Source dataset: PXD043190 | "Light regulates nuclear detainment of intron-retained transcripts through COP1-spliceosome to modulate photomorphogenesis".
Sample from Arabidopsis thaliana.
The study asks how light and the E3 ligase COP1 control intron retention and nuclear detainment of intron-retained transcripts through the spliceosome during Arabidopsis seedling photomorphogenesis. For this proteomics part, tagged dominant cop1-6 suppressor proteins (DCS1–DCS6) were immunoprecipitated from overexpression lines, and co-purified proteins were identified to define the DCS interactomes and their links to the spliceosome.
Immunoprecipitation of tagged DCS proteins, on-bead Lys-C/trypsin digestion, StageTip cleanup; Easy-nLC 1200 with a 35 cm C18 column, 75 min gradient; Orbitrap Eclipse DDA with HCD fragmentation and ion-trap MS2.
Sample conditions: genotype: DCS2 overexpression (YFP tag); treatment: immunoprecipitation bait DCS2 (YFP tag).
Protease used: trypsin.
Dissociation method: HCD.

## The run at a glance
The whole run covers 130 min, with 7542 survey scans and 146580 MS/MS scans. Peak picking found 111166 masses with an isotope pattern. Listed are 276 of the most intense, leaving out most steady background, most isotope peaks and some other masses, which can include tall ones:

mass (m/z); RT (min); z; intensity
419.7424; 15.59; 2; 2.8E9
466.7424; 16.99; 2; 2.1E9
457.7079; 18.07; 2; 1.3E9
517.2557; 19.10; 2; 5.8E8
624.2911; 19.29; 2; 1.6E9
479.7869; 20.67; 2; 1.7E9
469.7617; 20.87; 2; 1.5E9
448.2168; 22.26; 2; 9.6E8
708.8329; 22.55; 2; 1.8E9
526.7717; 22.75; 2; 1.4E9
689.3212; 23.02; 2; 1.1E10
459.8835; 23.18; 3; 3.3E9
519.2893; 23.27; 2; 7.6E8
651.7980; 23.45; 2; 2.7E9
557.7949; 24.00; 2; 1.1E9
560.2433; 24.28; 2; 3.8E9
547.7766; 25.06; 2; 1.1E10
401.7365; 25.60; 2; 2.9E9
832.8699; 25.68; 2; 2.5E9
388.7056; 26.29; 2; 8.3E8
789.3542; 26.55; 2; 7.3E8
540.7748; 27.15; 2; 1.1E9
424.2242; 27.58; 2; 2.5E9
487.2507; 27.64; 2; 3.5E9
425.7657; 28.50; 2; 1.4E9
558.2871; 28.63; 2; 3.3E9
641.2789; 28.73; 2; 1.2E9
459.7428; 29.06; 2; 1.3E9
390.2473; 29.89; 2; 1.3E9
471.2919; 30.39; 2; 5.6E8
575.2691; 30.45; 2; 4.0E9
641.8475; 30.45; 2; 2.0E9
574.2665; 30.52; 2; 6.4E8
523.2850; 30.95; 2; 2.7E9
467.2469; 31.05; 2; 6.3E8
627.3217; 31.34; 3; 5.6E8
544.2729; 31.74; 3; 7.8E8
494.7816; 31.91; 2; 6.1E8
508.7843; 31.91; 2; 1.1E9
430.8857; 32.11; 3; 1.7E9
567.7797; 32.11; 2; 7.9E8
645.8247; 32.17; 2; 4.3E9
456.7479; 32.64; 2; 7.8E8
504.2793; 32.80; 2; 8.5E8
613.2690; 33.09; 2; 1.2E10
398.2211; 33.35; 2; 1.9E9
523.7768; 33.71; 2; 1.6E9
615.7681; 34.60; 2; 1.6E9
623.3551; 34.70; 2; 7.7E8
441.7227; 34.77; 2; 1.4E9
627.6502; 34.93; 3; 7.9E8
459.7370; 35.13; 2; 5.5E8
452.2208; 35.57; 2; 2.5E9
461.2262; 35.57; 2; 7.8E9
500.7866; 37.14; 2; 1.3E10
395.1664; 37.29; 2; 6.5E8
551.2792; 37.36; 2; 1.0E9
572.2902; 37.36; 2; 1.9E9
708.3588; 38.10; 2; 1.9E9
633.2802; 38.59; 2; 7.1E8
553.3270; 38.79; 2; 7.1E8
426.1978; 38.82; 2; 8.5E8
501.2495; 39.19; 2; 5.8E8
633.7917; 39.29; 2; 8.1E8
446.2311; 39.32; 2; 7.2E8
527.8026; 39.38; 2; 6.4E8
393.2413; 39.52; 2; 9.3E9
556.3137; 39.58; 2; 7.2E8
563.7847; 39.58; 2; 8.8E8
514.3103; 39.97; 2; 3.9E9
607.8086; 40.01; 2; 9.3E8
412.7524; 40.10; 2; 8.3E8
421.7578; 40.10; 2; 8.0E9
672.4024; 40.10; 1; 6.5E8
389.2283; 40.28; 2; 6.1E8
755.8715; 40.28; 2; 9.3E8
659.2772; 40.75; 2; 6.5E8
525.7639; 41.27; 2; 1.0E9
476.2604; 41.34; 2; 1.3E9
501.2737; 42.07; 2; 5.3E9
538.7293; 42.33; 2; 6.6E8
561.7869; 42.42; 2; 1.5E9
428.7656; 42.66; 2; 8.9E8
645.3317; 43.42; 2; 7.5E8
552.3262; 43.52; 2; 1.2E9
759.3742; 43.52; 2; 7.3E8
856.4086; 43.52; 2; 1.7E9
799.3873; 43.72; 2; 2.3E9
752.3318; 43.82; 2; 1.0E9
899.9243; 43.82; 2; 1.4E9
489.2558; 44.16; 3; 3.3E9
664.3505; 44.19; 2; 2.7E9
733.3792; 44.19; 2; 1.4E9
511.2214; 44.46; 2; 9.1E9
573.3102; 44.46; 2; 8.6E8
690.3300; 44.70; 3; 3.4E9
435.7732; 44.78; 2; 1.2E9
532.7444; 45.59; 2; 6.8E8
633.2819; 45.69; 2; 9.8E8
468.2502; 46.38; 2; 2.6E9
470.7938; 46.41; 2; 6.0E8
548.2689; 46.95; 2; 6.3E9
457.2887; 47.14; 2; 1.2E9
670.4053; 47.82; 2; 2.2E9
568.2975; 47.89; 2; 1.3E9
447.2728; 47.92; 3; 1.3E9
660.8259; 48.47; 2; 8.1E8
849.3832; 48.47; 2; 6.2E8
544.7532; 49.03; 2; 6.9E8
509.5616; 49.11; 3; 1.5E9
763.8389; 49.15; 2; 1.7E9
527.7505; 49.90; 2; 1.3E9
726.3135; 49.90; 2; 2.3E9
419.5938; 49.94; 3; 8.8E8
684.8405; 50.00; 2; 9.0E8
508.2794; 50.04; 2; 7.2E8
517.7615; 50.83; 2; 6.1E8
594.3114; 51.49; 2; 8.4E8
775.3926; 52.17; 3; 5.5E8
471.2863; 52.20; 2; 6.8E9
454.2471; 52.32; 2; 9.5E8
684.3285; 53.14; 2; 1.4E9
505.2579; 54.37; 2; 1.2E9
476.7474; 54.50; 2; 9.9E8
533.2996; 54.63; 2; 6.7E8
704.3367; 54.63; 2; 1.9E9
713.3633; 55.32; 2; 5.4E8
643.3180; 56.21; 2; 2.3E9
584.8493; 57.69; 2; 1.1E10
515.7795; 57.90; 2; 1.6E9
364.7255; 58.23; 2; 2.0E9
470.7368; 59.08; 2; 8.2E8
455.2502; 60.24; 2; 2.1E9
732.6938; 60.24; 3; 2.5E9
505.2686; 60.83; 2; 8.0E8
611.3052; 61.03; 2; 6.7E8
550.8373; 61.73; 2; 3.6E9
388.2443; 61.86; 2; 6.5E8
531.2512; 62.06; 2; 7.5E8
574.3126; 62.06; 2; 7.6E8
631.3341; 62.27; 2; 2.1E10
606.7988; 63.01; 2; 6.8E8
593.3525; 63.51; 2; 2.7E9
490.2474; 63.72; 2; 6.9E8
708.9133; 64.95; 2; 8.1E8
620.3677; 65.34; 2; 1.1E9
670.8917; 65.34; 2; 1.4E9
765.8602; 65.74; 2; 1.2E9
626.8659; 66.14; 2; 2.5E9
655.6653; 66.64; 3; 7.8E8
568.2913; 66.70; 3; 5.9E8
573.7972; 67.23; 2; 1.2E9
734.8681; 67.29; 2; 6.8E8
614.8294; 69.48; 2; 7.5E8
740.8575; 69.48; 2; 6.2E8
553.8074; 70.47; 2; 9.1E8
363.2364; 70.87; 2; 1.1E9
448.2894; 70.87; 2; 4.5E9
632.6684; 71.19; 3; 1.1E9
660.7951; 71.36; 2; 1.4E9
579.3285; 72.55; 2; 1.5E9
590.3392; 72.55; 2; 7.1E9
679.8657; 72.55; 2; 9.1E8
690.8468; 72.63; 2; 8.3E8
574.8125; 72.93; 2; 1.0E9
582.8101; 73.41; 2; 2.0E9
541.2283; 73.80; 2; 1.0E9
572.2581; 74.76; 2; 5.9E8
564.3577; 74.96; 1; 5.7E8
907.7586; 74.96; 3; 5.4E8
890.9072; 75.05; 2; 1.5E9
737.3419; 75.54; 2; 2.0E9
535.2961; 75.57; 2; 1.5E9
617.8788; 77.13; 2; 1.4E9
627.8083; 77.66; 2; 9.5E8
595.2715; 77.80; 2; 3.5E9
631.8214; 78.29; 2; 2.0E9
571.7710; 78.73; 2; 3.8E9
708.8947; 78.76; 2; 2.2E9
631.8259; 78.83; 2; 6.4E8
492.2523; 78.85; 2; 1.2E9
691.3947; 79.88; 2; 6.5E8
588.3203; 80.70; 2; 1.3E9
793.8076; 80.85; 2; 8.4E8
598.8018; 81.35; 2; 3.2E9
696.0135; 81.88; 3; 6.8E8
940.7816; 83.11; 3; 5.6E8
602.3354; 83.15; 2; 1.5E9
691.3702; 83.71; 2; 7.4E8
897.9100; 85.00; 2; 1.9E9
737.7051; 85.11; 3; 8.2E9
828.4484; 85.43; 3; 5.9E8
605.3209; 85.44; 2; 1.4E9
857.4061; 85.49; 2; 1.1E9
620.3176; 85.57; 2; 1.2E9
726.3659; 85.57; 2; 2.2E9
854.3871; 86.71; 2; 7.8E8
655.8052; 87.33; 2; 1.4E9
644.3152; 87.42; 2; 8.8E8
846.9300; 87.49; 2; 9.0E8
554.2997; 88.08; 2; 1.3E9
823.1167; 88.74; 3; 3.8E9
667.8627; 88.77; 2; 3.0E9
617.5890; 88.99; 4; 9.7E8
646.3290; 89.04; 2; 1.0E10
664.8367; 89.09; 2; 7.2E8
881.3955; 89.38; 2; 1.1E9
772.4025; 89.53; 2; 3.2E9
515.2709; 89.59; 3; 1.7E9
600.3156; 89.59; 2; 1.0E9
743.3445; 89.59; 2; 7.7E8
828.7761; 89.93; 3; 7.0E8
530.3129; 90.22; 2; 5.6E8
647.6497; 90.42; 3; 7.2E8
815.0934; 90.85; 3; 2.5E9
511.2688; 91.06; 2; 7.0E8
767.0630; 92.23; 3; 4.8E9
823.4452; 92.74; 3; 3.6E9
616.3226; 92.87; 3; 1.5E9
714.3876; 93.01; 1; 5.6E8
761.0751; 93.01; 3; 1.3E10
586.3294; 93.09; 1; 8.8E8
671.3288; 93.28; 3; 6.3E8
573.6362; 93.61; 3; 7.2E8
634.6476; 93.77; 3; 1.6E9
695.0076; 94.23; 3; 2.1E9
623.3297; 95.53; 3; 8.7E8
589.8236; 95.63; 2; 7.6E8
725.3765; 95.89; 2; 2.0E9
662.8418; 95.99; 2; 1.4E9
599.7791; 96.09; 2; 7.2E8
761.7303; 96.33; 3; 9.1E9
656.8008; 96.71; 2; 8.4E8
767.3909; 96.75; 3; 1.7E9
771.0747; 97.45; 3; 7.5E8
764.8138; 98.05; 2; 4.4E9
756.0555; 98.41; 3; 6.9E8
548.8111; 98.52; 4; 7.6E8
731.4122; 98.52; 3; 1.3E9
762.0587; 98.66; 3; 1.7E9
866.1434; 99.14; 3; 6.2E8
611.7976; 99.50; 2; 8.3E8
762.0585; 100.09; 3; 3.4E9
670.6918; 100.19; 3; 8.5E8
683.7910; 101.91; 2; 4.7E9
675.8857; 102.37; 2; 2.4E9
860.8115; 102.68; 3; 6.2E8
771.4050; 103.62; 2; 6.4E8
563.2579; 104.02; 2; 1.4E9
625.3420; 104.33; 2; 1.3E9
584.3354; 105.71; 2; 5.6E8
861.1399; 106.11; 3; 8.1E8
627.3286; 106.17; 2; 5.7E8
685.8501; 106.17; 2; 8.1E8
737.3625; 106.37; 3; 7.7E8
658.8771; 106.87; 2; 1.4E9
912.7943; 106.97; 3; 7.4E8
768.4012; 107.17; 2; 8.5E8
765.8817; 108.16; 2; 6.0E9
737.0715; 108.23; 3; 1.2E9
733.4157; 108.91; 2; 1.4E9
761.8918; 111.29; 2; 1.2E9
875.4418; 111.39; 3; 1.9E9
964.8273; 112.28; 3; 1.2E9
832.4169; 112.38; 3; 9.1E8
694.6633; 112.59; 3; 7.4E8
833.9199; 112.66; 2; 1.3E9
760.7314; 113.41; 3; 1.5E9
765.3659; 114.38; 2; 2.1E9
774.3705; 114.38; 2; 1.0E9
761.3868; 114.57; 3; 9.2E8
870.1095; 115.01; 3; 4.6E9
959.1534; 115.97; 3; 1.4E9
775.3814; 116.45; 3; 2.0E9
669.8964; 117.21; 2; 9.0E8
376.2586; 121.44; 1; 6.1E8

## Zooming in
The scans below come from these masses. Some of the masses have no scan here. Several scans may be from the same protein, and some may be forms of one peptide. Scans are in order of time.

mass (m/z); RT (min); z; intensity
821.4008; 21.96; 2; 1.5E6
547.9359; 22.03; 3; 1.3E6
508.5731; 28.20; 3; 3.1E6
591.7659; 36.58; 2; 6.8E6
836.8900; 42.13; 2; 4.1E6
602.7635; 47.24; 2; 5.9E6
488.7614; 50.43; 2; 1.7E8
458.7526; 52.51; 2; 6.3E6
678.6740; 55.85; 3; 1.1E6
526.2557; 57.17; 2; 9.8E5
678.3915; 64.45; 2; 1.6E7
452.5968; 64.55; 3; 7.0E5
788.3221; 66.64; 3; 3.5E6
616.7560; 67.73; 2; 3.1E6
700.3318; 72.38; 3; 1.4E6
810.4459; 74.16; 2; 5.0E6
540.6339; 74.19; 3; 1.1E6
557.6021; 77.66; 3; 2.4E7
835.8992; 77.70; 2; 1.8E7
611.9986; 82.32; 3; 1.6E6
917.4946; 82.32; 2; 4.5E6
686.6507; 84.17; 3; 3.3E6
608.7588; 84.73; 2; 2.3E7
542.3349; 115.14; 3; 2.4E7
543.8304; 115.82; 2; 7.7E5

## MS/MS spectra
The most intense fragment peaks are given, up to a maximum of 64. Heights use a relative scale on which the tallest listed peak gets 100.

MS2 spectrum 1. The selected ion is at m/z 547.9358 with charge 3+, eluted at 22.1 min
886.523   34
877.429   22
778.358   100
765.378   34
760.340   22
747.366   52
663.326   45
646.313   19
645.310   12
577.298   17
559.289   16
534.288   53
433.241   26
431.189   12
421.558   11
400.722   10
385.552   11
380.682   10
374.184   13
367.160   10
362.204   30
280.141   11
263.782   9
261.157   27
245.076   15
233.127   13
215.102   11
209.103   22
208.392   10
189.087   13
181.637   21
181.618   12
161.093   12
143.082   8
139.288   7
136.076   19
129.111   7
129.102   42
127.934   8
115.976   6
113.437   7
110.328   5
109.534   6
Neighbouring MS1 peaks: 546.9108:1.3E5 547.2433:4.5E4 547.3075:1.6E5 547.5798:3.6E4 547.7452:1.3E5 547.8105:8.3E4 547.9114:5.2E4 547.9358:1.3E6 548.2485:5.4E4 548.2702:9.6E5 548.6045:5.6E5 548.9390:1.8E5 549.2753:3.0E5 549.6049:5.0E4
Explained peaks: y1-18 (129.102), imm Y (136.076), a2 (161.093), b2 (189.087), int(VD) (215.102), int(DE) (245.076), y2 (261.157), y3 (362.204), b7-18(2+) (374.184), y7-18(2+) (380.682), y4 (433.241), y5 (534.288), b5-18 (559.289), b5 (577.298), b6-18 (646.313), y6 (663.326), b7-18 (747.366), y7-18 (760.340), b7 (765.378), y7 (778.358), y8 (877.429)
Candidate sequences:
  TSKPYSTVDETATNK [secure]
Source protein: Protein FATTY ACID EXPORT 1, chloroplastic (FAX1, Q93V66)

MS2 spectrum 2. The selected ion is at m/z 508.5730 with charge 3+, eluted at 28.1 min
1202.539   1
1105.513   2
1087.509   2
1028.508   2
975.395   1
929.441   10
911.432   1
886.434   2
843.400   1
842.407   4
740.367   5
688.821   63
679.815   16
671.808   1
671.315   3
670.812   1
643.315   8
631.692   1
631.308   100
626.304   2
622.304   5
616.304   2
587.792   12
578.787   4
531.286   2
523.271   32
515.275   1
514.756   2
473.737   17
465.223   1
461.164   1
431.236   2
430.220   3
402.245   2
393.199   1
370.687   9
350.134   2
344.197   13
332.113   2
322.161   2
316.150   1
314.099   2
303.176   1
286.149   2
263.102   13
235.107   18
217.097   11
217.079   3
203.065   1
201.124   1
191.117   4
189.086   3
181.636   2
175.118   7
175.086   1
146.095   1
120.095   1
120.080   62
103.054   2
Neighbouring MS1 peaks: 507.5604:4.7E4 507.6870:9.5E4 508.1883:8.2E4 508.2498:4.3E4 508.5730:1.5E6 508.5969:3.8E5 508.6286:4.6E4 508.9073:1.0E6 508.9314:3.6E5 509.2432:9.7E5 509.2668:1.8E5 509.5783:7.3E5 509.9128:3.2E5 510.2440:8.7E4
Explained peaks: imm F (120.080), y1 (175.118), int(SE-28) (189.086), int(DS) (203.065), int(SE) (217.079), a2 (235.107), b2 (263.102), y2-17 (286.149), y2 (303.176), int(SEV) (316.150), y5(2+) (344.197), b3 (350.134), y6-17(2+) (393.199), y3 (402.245), y7(2+) (430.220), b4-18 (461.164), y8-17(2+) (465.223), y8(2+) (473.737), y9-17(2+) (514.756), y9(2+) (523.271), y4 (531.286), y10-18(2+) (578.787), y10(2+) (587.792), y11-18(2+) (622.304), y11(2+) (631.308), y12-18(2+) (679.815), y12(2+) (688.821), y7-17 (842.407), y8-17 (929.441), y9-17 (1028.508)
Candidate sequences:
  FDSEVSGDREVQR [secure]
Source protein: 26S proteasome regulatory subunit 6A homolog A (RPT5A, Q9SEI2) (or a close relative)

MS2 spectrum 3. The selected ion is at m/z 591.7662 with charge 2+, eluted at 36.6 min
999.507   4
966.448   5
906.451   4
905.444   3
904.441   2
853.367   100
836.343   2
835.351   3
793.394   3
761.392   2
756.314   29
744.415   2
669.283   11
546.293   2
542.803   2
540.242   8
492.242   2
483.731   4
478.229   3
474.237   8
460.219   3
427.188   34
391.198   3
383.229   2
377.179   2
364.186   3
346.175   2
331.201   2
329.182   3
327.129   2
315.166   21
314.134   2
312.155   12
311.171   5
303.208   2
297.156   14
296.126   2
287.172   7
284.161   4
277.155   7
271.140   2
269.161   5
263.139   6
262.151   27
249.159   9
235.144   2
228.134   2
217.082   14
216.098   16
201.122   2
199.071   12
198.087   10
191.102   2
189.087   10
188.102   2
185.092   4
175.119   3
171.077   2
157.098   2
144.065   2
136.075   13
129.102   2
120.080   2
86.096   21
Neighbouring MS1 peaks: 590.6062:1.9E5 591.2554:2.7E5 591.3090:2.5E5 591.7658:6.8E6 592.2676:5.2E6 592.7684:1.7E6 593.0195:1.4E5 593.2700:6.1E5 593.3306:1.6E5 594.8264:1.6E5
Explained peaks: imm L/I (86.096), imm Y (136.075), int(PS-28) (157.098), y1 (175.119), int(PS) (185.092), a2 (189.087), b2-18 (199.071), b2 (217.082), y2 (262.151), int(PSE-18) (296.126), b3-18 (312.155), int(PSE) (314.134), y3 (377.179), y7(2+) (427.188), y8(2+) (483.731), y4 (540.242), y5 (669.283), y6 (756.314), y7-18 (835.351), y7-17 (836.343), y7 (853.367), y8 (966.448)
Candidate sequences:
  DTLPSEYDSR [secure]
Source protein: 26S proteasome regulatory subunit 6A homolog A (RPT5A, Q9SEI2) (or a close relative)

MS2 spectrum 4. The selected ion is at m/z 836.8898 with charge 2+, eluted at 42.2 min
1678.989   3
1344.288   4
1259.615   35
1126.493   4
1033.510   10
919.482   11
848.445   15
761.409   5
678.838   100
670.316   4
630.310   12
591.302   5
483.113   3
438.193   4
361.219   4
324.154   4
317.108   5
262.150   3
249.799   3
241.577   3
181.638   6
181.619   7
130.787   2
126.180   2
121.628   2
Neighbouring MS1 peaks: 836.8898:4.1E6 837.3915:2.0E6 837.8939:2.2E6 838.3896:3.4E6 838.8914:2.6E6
Explained peaks: y2 (262.150), b3 (317.108), int(PPE) (324.154), y3 (361.219), int(NPPE) (438.193), y5 (591.302), y12(2+) (630.310), y13-17(2+) (670.316), y13(2+) (678.838), y7 (761.409), y8 (848.445), y9 (919.482), y10 (1033.510), y12 (1259.615)
Candidate sequences:
  SDNPPENASAVTEVSR [secure]
Source protein: Transcription factor MAMYB (MAMYB, Q9ASQ2)

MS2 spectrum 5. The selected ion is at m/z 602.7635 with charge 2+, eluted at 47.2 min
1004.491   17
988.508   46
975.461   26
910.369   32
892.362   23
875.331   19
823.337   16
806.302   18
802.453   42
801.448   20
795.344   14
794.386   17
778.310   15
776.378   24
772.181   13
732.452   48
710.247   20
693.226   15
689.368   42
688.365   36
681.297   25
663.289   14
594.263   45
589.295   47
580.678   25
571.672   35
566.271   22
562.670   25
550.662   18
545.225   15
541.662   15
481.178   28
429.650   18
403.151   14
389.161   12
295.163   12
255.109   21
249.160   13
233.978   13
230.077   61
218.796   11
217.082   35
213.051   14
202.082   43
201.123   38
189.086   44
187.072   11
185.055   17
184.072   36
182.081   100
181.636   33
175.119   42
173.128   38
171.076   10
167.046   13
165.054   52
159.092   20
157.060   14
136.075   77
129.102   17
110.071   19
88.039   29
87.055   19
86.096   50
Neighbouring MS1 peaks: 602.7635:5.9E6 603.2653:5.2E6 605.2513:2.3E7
Explained peaks: imm L/I (86.096), a1 (87.055), imm D (88.039), imm H (110.071), imm Y (136.075), y1 (182.081), a2 (202.082), b2-17 (213.051), b2 (230.077), y2 (295.163), p-17(2+) (594.263), b7-17 (693.226), b7 (710.247), b8-17 (806.302), b8 (823.337), b9-18 (892.362), b9 (910.369), y9 (975.461)
Candidate sequences:
  NDGGNDHISLY [secure]
Source protein: TRAF-like family protein (At5g26280, A0A1P8BA53)

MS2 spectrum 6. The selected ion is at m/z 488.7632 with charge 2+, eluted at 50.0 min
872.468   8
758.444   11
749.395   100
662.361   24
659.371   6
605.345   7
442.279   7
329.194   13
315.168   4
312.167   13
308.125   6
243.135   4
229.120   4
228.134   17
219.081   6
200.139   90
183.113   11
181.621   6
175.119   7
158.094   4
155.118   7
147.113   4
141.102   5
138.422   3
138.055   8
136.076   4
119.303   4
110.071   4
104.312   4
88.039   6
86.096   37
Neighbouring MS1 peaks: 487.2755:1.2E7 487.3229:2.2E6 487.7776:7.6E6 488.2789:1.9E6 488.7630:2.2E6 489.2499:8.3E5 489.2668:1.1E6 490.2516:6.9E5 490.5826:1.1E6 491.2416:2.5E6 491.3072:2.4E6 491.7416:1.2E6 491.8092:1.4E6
Explained peaks: imm L/I (86.096), imm Y (136.076), y1-17 (158.094), y1 (175.119), a2 (200.139), b2 (228.134), int(SGY) (308.125), y3-17 (312.167), b3 (315.168), y3 (329.194), y4 (442.279), y5 (605.345), y6 (662.361), y7 (749.395)
Candidate sequences:
  NISGYLPGR [secure]
Source protein: 6-phosphofructo-2-kinase/fructose-2,6-bisphosphatase (FKFBP, Q9MB58)

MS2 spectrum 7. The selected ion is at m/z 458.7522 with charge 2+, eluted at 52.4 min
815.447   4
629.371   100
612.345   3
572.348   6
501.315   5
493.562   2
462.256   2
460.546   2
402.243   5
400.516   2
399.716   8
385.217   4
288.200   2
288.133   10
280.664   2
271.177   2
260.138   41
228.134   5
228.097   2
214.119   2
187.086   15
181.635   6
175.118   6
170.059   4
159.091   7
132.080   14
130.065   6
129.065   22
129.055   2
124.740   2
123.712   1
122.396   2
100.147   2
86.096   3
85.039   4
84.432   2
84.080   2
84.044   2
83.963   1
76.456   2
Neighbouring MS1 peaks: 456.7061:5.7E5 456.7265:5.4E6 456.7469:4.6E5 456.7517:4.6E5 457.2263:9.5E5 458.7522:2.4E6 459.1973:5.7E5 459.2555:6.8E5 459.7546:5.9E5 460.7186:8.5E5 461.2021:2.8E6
Explained peaks: imm L/I (86.096), int(GA) (129.065), imm W (159.091), y1 (175.118), int(VN) (214.119), int(NL) (228.134), a2 (260.138), y2-17 (271.177), b2 (288.133), y2 (288.200), y3-17 (385.217), y7-17(2+) (399.716), y3 (402.243), y4 (501.315), y5 (572.348), y6-17 (612.345), y6 (629.371), y7 (815.447)
Candidate sequences:
  TWGAVNLR [secure]
Source protein: TRAF-like family protein (At5g26280, A0A1P8BA53)

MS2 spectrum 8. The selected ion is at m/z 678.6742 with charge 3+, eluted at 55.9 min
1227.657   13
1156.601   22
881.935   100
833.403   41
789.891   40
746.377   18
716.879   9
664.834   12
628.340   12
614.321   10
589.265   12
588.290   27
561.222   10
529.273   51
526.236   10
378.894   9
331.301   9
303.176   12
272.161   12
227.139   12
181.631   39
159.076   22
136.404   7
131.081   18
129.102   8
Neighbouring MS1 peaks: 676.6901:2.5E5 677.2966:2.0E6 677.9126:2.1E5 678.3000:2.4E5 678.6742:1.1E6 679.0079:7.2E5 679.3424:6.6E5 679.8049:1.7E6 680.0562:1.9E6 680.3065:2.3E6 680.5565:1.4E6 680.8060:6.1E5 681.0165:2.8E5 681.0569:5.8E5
Explained peaks: a2 (131.081), b2 (159.076), b3 (272.161), y2 (303.176), y4 (529.273), y16(3+) (588.290), y11(2+) (614.321), y5 (628.340), y12(2+) (664.834), y13(2+) (746.377), y14(2+) (789.891), y15(2+) (833.403), y16(2+) (881.935), y10 (1156.601)
Candidate sequences:
  SALPSSYTAGEVDKVPEQR [secure]
Source protein: Syntaxin-22 (SYP22, P93654)

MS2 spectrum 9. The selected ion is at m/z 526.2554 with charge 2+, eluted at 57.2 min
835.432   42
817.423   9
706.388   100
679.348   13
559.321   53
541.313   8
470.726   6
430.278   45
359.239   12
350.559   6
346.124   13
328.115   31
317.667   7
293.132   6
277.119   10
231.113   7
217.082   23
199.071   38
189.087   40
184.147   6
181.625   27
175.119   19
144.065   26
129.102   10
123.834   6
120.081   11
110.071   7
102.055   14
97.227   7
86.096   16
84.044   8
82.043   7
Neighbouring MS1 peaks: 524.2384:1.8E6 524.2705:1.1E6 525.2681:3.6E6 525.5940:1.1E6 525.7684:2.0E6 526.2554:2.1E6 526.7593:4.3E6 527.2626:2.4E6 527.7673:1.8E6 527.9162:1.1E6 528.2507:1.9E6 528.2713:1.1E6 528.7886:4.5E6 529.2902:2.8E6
Explained peaks: imm E-18 (84.044), imm L/I (86.096), imm E (102.055), imm F (120.081), y1 (175.119), a2 (189.087), b2-18 (199.071), b2 (217.082), int(EF) (277.119), b3-18 (328.115), b3 (346.124), y3 (359.239), y4 (430.278), y5-18 (541.313), y5 (559.321), y6 (706.388), y7-18 (817.423), y7 (835.432)
Candidate sequences:
  DTEFEAALR [secure]
Source protein: Sugar transporter ERD6-like 7 (At2g48020, P93051)

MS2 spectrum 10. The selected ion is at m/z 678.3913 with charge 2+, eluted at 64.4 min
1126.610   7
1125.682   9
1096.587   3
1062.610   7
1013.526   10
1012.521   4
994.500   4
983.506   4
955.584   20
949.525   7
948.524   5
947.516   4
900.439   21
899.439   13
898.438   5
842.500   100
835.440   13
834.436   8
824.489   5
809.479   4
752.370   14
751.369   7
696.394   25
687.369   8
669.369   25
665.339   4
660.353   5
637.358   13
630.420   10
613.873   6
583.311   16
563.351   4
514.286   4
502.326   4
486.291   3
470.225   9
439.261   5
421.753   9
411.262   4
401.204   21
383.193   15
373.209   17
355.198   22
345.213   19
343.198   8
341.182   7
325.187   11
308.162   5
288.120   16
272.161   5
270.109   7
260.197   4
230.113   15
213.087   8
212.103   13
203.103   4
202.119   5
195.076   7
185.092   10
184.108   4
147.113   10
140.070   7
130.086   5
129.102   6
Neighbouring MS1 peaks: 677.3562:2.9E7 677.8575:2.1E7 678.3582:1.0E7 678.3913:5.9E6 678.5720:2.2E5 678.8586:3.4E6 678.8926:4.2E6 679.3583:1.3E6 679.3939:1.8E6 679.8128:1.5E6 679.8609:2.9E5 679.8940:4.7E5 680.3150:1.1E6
Explained peaks: y1-18 (129.102), y1-17 (130.086), y1 (147.113), a2 (203.103), b2-18 (213.087), y2 (260.197), b3-18 (270.109), int(TGL) (272.161), b3 (288.120), int(PDK) (341.182), a4 (373.209), b4-18 (383.193), b4 (401.204), y7(2+) (421.753), int(PDKE) (470.225), a5 (486.291), y4 (502.326), b5 (514.286), y10(2+) (563.351), int(PDKEI) (583.311), y11(2+) (613.873), y5 (630.420), int(PDKEIL) (696.394), y7-18 (824.489), y7 (842.500), y8 (955.584), b9 (983.506), b10 (1096.587), y10 (1125.682)
Candidate sequences:
  ETGLIPDKEILK [secure]
Source protein: S-adenosylmethionine synthase 1 (SAM1, P23686)

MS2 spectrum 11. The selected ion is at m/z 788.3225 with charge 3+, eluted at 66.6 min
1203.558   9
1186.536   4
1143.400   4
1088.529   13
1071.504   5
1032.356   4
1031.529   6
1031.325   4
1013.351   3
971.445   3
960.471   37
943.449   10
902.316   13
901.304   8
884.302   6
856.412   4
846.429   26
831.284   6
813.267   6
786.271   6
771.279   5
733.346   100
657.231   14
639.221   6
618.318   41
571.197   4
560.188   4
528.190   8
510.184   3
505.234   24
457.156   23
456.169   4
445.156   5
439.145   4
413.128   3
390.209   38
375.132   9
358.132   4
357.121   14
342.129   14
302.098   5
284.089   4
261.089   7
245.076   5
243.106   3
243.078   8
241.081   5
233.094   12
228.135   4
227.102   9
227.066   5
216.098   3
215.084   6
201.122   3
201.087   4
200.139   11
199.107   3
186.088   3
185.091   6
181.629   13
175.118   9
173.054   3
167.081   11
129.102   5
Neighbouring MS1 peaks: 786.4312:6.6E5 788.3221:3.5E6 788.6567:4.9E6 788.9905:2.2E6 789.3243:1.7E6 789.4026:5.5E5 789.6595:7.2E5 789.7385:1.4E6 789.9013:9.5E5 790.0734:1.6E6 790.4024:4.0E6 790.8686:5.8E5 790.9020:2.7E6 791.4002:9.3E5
Explained peaks: int(DG) (173.054), y1 (175.118), int(AN) (186.088), int(PE-28) (199.107), int(NI-28) (200.139), int(AE) (201.087), int(SQ) (216.098), int(ED-18) (227.066), int(PE) (227.102), int(NI) (228.135), a2 (233.094), b2-18 (243.078), int(GAN) (243.106), int(ED) (245.076), b2 (261.089), int(DDA) (302.098), int(PED) (342.129), b3-18 (357.121), int(DGAN) (358.132), b3 (375.132), y3 (390.209), int(DAEE) (445.156), int(NPED) (456.169), int(PEDD) (457.156), y4 (505.234), int(PEDDA) (528.190), y5 (618.318), int(PEDDAE) (657.231), y6 (733.346), b7-18 (813.267), b7 (831.284), y7 (846.429), b8-18 (884.302), b8 (902.316), y8-17 (943.449), y8 (960.471), b9-18 (1013.351), y10-17 (1071.504), y10 (1088.529), y11-17 (1186.536), y11 (1203.558)
Candidate sequences:
  EMNPEDDAEEDGANIDLDSQR [secure]
Source protein: 26S proteasome regulatory subunit 6A homolog A (RPT5A, Q9SEI2)

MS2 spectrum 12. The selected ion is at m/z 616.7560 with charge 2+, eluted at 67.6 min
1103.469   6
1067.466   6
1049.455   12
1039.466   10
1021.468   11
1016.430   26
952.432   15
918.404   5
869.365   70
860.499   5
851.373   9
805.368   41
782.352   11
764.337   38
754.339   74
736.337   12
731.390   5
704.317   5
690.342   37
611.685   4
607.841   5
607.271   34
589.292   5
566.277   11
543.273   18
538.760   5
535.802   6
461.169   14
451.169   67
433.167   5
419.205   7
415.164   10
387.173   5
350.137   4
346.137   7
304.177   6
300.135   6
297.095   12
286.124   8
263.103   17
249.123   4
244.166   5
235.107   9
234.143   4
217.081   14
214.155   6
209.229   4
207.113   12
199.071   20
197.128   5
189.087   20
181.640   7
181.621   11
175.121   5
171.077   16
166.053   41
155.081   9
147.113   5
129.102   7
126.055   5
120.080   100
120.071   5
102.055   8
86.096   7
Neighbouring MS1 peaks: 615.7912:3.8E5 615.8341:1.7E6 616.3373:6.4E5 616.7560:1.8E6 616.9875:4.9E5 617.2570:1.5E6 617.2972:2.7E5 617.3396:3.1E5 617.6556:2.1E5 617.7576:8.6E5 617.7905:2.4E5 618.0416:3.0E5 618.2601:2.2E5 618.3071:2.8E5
Explained peaks: a1 (102.055), imm F (120.080), int(PG) (155.081), y1 (166.053), a2 (189.087), b2-18 (199.071), int(SF-28) (207.113), b2 (217.081), int(SF) (235.107), int(FD) (263.103), int(PGM) (286.124), y2 (297.095), int(FR) (304.177), b3-18 (346.137), int(SFD) (350.137), y4-64 (387.173), int(DFR) (419.205), y4 (451.169), b4-18 (461.169), y5-64 (543.273), int(FDFR) (566.277), y5 (607.271), y6-64 (690.342), y6 (754.339), b6-18 (764.337), b6 (782.352), y7-64 (805.368), y7 (869.365), b8-18 (918.404), y8-64 (952.432), y8 (1016.430), a9 (1039.466), b9-18 (1049.455), b9 (1067.466), y9 (1103.469)
Candidate sequences:
  ESFDFRPGMM(ox) [secure]
Source protein: S-adenosylmethionine synthase 1 (SAM1, P23686)

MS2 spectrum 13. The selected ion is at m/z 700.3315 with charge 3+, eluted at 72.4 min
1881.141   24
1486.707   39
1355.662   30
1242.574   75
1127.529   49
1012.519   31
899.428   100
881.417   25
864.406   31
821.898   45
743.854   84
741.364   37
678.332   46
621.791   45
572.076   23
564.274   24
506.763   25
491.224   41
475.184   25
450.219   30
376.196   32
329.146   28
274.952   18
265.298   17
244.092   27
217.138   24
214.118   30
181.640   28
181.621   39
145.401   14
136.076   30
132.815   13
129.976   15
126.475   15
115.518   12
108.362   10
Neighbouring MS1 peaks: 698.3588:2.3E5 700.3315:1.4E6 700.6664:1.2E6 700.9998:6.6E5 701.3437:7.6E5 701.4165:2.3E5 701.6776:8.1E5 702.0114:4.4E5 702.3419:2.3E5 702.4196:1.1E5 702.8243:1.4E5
Explained peaks: b2 (214.118), int(DQ) (244.092), b3 (329.146), y3 (376.196), y8(2+) (450.219), int(MIDD) (475.184), y4 (491.224), y9(2+) (506.763), y10(2+) (564.274), y11(2+) (621.791), y12(2+) (678.332), y6 (741.364), y13(2+) (743.854), y15(2+) (821.898), y8-18 (881.417), y8 (899.428), y9 (1012.519), y11 (1242.574), y12 (1355.662), y13 (1486.707)
Candidate sequences:
  VNDQGVMIDDIGTHIDNSR [secure]
Source protein: Syntaxin-22 (SYP22, P93654)

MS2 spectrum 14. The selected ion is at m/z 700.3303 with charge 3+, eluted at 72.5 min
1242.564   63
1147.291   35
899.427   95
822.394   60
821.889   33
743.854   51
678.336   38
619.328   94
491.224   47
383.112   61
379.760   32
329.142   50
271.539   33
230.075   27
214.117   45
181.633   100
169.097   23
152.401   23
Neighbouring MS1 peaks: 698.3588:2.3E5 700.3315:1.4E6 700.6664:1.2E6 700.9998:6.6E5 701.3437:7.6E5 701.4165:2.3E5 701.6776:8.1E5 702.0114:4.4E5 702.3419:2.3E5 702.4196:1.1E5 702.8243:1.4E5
The same precursor as scan 13 and at about the same time. Recurring here: that scan's b2, b3, y4, y8, y11, y12(2+), y13(2+) and y15(2+).
Explained peaks: b2 (214.117), int(ND) (230.075), b3 (329.142), y4 (491.224), y12(2+) (678.336), y13(2+) (743.854), y15(2+) (821.889), y15(2+) 13C (822.394), y8 (899.427), y11 (1242.564)
Candidate sequences:
  VNDQGVMIDDIGTHIDNSR [probable]
Source protein: Syntaxin-22 (SYP22, P93654)

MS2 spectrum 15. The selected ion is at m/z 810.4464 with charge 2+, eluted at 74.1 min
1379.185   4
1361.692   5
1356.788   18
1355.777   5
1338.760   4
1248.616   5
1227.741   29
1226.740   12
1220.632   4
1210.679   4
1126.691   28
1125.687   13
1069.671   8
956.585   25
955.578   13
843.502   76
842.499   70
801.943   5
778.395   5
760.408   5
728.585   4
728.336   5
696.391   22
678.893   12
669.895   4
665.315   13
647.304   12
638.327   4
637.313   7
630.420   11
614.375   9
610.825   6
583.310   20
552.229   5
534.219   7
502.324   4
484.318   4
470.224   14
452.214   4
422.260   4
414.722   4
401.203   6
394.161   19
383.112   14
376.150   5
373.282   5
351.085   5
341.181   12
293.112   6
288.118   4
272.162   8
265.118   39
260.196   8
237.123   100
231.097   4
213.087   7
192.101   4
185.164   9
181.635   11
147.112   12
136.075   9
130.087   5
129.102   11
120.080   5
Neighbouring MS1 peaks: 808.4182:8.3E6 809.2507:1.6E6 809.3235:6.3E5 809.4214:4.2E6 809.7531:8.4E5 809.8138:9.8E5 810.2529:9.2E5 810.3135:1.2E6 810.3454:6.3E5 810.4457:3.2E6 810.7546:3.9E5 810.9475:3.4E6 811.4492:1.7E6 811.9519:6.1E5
Relative to scan 10, the neutral mass is about 264.11 Da heavier. Shared peaks include scan 10's y1, y2, y4, y5, y7, y8 and y10. Moved by the same mass: scan 10's b3 to 552.229 (b5 here), b4 to 665.315 (b6 here), b5 to 778.395 (b7 here).
Explained peaks: y1-18 (129.102), y1-17 (130.087), imm Y (136.075), y1 (147.112), int(PD) (213.087), int(ET) (231.097), a2 (237.123), y2 (260.196), b2 (265.118), int(TGL) (272.162), int(ETG) (288.118), int(YE) (293.112), int(PDK) (341.181), y3 (373.282), b3-18 (376.150), b3 (394.161), int(ETGL) (401.203), int(PDKE) (470.224), y4-18 (484.318), y4 (502.324), b5-18 (534.219), b5 (552.229), int(PDKEI) (583.310), y5 (630.420), b6-18 (647.304), b6 (665.315), int(PDKEIL) (696.391), b7 (778.395), p-17(2+) (801.943), y7 (842.499), y7 13C (843.502), y8 (955.578), y10 (1125.687), y11 (1226.740), y12-17 (1338.760), y12 (1355.777)
Candidate sequences:
  TYETGLIPDKEILK [secure]
Source protein: S-adenosylmethionine synthase 1 (SAM1, P23686)

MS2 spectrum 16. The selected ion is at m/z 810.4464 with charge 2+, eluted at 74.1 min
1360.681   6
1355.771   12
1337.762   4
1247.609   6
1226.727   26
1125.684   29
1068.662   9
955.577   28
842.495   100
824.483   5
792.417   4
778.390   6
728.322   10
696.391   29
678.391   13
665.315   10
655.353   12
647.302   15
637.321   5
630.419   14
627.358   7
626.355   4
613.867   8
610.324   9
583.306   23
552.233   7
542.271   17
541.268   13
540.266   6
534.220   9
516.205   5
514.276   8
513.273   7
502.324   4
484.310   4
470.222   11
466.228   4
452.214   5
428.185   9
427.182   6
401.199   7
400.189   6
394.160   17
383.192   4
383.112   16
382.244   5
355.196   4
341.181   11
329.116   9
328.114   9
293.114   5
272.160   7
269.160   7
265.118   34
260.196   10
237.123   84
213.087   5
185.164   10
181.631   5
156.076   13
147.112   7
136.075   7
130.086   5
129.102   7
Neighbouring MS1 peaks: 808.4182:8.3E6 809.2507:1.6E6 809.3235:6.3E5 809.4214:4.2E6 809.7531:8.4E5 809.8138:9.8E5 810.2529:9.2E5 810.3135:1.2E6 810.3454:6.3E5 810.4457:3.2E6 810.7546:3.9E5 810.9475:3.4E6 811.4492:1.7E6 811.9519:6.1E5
Same precursor as scan 15 and at about the same time. Recurring here: scan 15's y2, y4, y5, y7, y8, y10, y11 and y12.
Explained peaks: y1-18 (129.102), y1-17 (130.086), imm Y (136.075), y1 (147.112), int(PD) (213.087), a2 (237.123), y2 (260.196), b2 (265.118), int(TGL) (272.160), int(YE) (293.114), int(PDK) (341.181), b3 (394.160), int(ETGL) (401.199), int(PDKE) (470.222), y4-18 (484.310), y4 (502.324), b5-18 (534.220), b5 (552.233), int(PDKEI) (583.306), y11(2+) (613.867), y5 (630.419), a6 (637.321), b6-18 (647.302), b6 (665.315), y12(2+) (678.391), int(PDKEIL) (696.391), b7 (778.390), y7-18 (824.483), y7 (842.495), y8 (955.577), y9 (1068.662), y10 (1125.684), y11 (1226.727), b11 (1247.609), y12-18 (1337.762), y12 (1355.771), b12 (1360.681)
Candidate sequences:
  TYETGLIPDKEILK [secure]
Source protein: S-adenosylmethionine synthase 1 (SAM1, P23686)

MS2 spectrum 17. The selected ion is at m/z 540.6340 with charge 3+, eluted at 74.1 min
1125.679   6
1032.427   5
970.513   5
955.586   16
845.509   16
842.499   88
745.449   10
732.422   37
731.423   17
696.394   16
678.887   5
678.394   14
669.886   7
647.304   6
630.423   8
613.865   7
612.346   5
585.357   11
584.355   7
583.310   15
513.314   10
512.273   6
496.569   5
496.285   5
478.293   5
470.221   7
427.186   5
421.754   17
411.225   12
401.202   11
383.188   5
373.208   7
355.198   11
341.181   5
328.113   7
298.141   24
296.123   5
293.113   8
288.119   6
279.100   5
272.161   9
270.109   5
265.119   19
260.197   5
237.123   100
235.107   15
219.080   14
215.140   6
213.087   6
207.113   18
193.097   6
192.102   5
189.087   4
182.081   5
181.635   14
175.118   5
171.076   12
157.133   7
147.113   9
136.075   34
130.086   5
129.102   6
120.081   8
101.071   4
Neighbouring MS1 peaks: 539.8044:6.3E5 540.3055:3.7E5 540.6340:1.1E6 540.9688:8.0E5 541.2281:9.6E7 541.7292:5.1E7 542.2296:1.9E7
Same neutral mass as scan 15, in a different charge state and at about the same time. Shared peaks include that scan's b2, y1, y2, y5, y7, y8 and y10.
Explained peaks: y1-18 (129.102), y1-17 (130.086), imm Y (136.075), y1 (147.113), int(PD) (213.087), a2 (237.123), y2 (260.197), b2 (265.119), int(ETG-18) (270.109), int(TGL) (272.161), int(ETG) (288.119), int(YE) (293.113), int(PDK) (341.181), int(ETGL) (401.202), y7(2+) (421.754), int(PDKE) (470.221), y8(2+) (478.293), int(PDKEI) (583.310), y11(2+) (613.865), y5 (630.423), b6-18 (647.304), y12-17(2+) (669.886), y12(2+) (678.394), int(PDKEIL) (696.394), y6 (745.449), y7 (842.499), y8 (955.586), y10 (1125.679)
Candidate sequences:
  TYETGLIPDKEILK [secure]
Source protein: S-adenosylmethionine synthase 1 (SAM1, P23686)

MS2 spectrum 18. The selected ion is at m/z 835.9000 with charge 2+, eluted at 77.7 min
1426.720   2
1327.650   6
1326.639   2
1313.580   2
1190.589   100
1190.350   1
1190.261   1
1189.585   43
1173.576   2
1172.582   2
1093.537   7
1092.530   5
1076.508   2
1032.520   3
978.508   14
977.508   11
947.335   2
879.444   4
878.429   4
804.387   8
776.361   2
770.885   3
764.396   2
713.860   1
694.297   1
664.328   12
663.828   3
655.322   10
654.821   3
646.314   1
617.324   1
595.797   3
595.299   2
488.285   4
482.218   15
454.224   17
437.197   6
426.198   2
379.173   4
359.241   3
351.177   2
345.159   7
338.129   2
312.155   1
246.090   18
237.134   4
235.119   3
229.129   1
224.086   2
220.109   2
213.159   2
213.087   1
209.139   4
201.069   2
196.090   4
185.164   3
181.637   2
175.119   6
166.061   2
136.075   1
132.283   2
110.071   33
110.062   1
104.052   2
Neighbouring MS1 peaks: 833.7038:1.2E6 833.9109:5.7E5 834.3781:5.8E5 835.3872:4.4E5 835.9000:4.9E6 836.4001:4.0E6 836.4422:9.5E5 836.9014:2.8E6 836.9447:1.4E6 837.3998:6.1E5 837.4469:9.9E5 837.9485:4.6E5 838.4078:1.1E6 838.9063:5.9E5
Explained peaks: imm M (104.052), imm H (110.071), y1 (175.119), int(VH-28) (209.139), int(PD) (213.087), y2-17 (229.129), int(HP) (235.119), int(VH) (237.134), b2 (246.090), int(PDV) (312.155), b3 (345.159), int(NVH) (351.177), y3 (359.241), int(PDVN) (426.198), a4 (454.224), b4 (482.218), y4 (488.285), y10(2+) (595.299), y5 (617.324), y11-18(2+) (654.821), y11-17(2+) (655.322), y11(2+) (663.828), b6 (694.297), y6 (764.396), y7 (878.429), y8 (977.508), y9 (1092.530), y10 (1189.585), y11 (1326.639)
Candidate sequences:
  MNVHPDVNFEELAR [secure]
Source protein: 26S proteasome regulatory subunit 6A homolog A (RPT5A, Q9SEI2)

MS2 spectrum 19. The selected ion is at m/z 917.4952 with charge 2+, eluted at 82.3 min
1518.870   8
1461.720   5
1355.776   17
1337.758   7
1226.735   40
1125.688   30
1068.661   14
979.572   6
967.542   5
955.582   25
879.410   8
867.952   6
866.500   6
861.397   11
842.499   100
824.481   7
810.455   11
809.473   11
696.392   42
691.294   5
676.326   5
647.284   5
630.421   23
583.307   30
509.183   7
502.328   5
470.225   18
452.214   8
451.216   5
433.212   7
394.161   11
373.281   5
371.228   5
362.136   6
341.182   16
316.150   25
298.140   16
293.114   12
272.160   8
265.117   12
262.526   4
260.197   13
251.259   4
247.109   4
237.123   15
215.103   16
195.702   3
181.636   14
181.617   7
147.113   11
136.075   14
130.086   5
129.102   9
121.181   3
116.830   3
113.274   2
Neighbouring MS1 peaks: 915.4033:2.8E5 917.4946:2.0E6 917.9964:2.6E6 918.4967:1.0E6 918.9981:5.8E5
Against scan 17, the neutral mass is about 214.10 Da heavier. The peaks in common include that scan's y1, y2, y5, y7, y8 and y10.
Explained peaks: y1-18 (129.102), y1-17 (130.086), imm Y (136.075), y1 (147.113), b2 (215.103), int(TY-28) (237.123), int(TY-18) (247.109), y2 (260.197), int(TY) (265.117), int(TGL) (272.160), int(YE) (293.114), b3-18 (298.140), b3 (316.150), int(PDK) (341.182), int(KEI) (371.228), y3 (373.281), int(TYE) (394.161), int(PDKE) (470.225), y4 (502.328), int(PDKEI) (583.307), y5 (630.421), b6-18 (691.294), int(PDKEIL) (696.392), y14(2+) (810.455), y7-18 (824.481), y7 (842.499), b8-18 (861.397), b8 (879.410), y8 (955.582), y9 (1068.661), y10 (1125.688), y11 (1226.735), y12-18 (1337.758), y12 (1355.776), b13 (1461.720)
Candidate sequences:
  VDTYETGLIPDKEILK [secure]
Source protein: S-adenosylmethionine synthase 1 (SAM1, P23686)

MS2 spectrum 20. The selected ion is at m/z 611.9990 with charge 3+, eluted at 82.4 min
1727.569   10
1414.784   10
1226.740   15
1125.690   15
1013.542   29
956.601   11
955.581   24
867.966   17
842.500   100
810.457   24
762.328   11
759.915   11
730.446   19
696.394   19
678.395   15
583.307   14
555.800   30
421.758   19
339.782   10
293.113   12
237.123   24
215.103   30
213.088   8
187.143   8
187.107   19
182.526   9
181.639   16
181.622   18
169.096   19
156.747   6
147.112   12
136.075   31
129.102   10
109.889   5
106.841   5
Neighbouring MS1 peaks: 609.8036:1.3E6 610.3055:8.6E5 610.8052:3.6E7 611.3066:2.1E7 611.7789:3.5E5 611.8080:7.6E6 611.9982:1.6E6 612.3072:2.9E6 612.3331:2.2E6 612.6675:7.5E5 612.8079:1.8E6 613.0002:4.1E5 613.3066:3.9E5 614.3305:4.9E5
Same neutral mass as scan 19, in a different charge state and at about the same time. Recurring here: scan 19's b2, y1, y7, y8, y10, y11 and y14(2+).
Explained peaks: y1-18 (129.102), imm Y (136.075), y1 (147.112), a2 (187.107), y3(2+) (187.143), int(PD) (213.088), b2 (215.103), int(YE) (293.113), y7(2+) (421.758), int(PDKEI) (583.307), y12(2+) (678.395), int(PDKEIL) (696.394), y13(2+) (759.915), y14(2+) (810.457), y7 (842.500), y15(2+) (867.966), y8 (955.581), y10 (1125.690), y11 (1226.740)
Candidate sequences:
  VDTYETGLIPDKEILK [secure]
Source protein: S-adenosylmethionine synthase 1 (SAM1, P23686)

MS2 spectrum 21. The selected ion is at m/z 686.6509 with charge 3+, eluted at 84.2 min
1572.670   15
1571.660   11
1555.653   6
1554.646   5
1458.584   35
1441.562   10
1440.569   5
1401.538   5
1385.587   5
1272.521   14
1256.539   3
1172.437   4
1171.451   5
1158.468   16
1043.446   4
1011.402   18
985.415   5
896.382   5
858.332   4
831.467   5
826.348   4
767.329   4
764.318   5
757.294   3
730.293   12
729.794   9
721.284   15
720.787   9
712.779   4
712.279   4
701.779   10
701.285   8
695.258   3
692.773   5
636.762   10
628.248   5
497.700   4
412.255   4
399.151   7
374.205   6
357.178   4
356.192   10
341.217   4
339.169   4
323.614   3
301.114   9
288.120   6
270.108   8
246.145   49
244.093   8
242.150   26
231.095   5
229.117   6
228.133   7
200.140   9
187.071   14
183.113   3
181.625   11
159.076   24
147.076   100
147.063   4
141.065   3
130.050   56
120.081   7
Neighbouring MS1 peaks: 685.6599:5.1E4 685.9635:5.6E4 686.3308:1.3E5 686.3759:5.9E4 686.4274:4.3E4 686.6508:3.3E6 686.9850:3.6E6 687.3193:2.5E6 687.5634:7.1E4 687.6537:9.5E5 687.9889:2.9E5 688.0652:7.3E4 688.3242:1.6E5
Explained peaks: imm F (120.081), y1-17 (130.050), y1 (147.076), a2 (159.076), b2 (187.071), y2-18 (228.133), y2-17 (229.117), int(IQ) (242.150), int(NE) (244.093), y2 (246.145), b3-18 (270.108), b3 (288.120), int(NEG) (301.114), int(IQV) (341.217), y3-18 (356.192), y3-17 (357.178), y3 (374.205), b4-18 (399.151), int(GIIQ) (412.255), b9-17(2+) (497.700), b11-17(2+) (628.248), b11(2+) (636.762), b12-17(2+) (692.773), b12(2+) (701.285), b13-18(2+) (720.787), b13-17(2+) (721.284), b13(2+) (729.794), b13(2+) 13C (730.293), b7 (767.329), b8 (896.382), b9 (1011.402), b10 (1158.468), b11 (1272.521), b12 (1401.538), b13-18 (1440.569), b13-17 (1441.562), b13 (1458.584), b14-17 (1554.646), b14-17 13C (1555.653), b14 (1571.660), b14 13C (1572.670)
Candidate sequences:
  DATEVNHEDFNEGIIQVQ [secure]
Source protein: 26S proteasome regulatory subunit 6A homolog A (RPT5A, Q9SEI2) (or a close relative)

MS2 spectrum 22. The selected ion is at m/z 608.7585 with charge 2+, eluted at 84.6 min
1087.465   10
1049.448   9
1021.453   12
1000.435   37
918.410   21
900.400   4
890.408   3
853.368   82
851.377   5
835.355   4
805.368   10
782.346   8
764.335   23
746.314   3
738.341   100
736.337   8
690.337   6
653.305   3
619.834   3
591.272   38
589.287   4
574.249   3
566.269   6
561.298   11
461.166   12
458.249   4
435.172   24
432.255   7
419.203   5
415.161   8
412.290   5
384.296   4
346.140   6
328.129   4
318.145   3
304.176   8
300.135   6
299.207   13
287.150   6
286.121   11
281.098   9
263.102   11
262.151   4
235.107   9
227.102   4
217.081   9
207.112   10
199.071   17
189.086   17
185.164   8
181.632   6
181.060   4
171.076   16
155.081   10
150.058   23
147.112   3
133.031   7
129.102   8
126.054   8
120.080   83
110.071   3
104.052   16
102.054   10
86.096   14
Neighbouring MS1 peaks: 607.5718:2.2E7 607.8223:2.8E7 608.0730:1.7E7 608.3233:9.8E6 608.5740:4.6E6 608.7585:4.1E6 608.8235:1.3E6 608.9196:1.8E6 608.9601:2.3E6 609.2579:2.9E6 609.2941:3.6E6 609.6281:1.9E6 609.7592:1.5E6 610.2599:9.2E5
Compared with scan 12, the neutral mass is about 15.99 Da lighter. Shared peaks include that scan's b2 and b6. Moved by the same mass: scan 12's y1 to 150.058, y2 to 281.098, y4 to 435.172, y5 to 591.272, y6 to 738.341.
Explained peaks: a1 (102.054), imm M (104.052), imm F (120.080), y1 (150.058), int(PG) (155.081), a2 (189.086), b2-18 (199.071), int(SF-28) (207.112), b2 (217.081), int(SF) (235.107), int(FD) (263.102), y2 (281.098), int(PGM) (286.121), int(FR) (304.176), b3-18 (346.140), int(DFR) (419.203), y4 (435.172), int(FRPG) (458.249), b4-18 (461.166), int(FDFR) (566.269), y5-17 (574.249), y5 (591.272), y6 (738.341), b6-18 (764.335), b6 (782.346), y7-18 (835.355), y7 (853.368), b8-18 (918.410), y8 (1000.435), b9-18 (1049.448), y9 (1087.465)
Candidate sequences:
  ESFDFRPGMM [secure]
Source protein: S-adenosylmethionine synthase 1 (SAM1, P23686)

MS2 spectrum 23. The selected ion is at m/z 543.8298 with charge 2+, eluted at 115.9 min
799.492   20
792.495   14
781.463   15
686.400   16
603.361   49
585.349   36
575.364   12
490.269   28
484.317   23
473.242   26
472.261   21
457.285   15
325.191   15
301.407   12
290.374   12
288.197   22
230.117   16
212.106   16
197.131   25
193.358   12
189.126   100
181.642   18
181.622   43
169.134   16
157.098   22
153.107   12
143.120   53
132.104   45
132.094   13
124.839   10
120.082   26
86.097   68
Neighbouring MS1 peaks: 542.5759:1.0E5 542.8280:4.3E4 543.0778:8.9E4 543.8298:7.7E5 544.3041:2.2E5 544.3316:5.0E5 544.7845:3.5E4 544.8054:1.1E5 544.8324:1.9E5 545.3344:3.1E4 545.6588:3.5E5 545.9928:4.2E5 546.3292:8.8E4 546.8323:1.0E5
Explained peaks: imm L/I (86.097), imm F (120.082), y1 (132.104), int(VG) (157.098), int(PV-28) (169.134), y2 (189.126), int(PV) (197.131), b2-18 (212.106), b2 (230.117), y3 (288.197), b3-18 (325.191), int(FLPV) (457.285), b4-18 (472.261), b4-17 (473.242), y5 (484.317), b4 (490.269), a5 (575.364), b5-18 (585.349), b5 (603.361), b7-18 (781.463), b7 (799.492)
Candidate sequences:
  QTIFLPVVGL [secure]
Source protein: 26S proteasome regulatory subunit 6A homolog A (RPT5A, Q9SEI2) (or a close relative)

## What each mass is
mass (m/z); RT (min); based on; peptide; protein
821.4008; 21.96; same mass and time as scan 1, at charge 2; TSKPYSTVDETATNK; FAX1
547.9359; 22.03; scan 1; TSKPYSTVDETATNK; FAX1
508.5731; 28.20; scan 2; FDSEVSGDREVQR; RPT5A (or a close relative)
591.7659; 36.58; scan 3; DTLPSEYDSR; RPT5A (or a close relative)
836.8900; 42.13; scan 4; SDNPPENASAVTEVSR; MAMYB
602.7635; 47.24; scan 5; NDGGNDHISLY; TRAF-like family protein (A0A1P8BA53)
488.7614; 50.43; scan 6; NISGYLPGR; FKFBP
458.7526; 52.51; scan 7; TWGAVNLR; TRAF-like family protein (A0A1P8BA53)
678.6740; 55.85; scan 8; SALPSSYTAGEVDKVPEQR; SYP22
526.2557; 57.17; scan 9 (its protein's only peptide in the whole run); DTEFEAALR; At2g48020 (rests on one peptide)
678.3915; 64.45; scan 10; ETGLIPDKEILK; SAM1
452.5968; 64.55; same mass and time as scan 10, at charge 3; ETGLIPDKEILK; SAM1
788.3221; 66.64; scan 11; EMNPEDDAEEDGANIDLDSQR; RPT5A
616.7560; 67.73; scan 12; ESFDFRPGMM(ox); SAM1
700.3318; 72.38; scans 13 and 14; VNDQGVMIDDIGTHIDNSR; SYP22
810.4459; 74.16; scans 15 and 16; TYETGLIPDKEILK; SAM1
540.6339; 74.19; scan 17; TYETGLIPDKEILK; SAM1
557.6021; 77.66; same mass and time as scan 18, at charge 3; MNVHPDVNFEELAR; RPT5A
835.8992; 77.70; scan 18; MNVHPDVNFEELAR; RPT5A
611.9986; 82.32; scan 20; VDTYETGLIPDKEILK; SAM1
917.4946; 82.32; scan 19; VDTYETGLIPDKEILK; SAM1
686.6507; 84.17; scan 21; DATEVNHEDFNEGIIQVQ; RPT5A (or a close relative)
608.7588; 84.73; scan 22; ESFDFRPGMM; SAM1
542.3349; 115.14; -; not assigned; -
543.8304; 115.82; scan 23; QTIFLPVVGL; RPT5A (or a close relative)

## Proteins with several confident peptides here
- Scans 2, 3, 11, 18, 21 and 23: 6 peptides of 26S proteasome regulatory subunit 6A homolog A (RPT5A, Q9SEI2). These scans cover residues 82-102, 115-124, 147-156, 281-293, 358-371 and 396-413 of its 424 residues. 4 of the peptides could also come from a close relative.
- Scans 5 and 7: 2 peptides of TRAF-like family protein (At5g26280, A0A1P8BA53). These scans cover residues 121-131 and 295-302 of its 369 residues.
- Scans 8, 13 and 14: 2 peptides of Syntaxin-22 (SYP22, P93654). These scans cover residues 135-153 and 206-224 of its 268 residues.
- Scans 10, 12, 15, 16, 17, 19, 20 and 22: 4 peptides of S-adenosylmethionine synthase 1 (SAM1, P23686). These scans cover residues 320-335 and 339-348 of its 393 residues.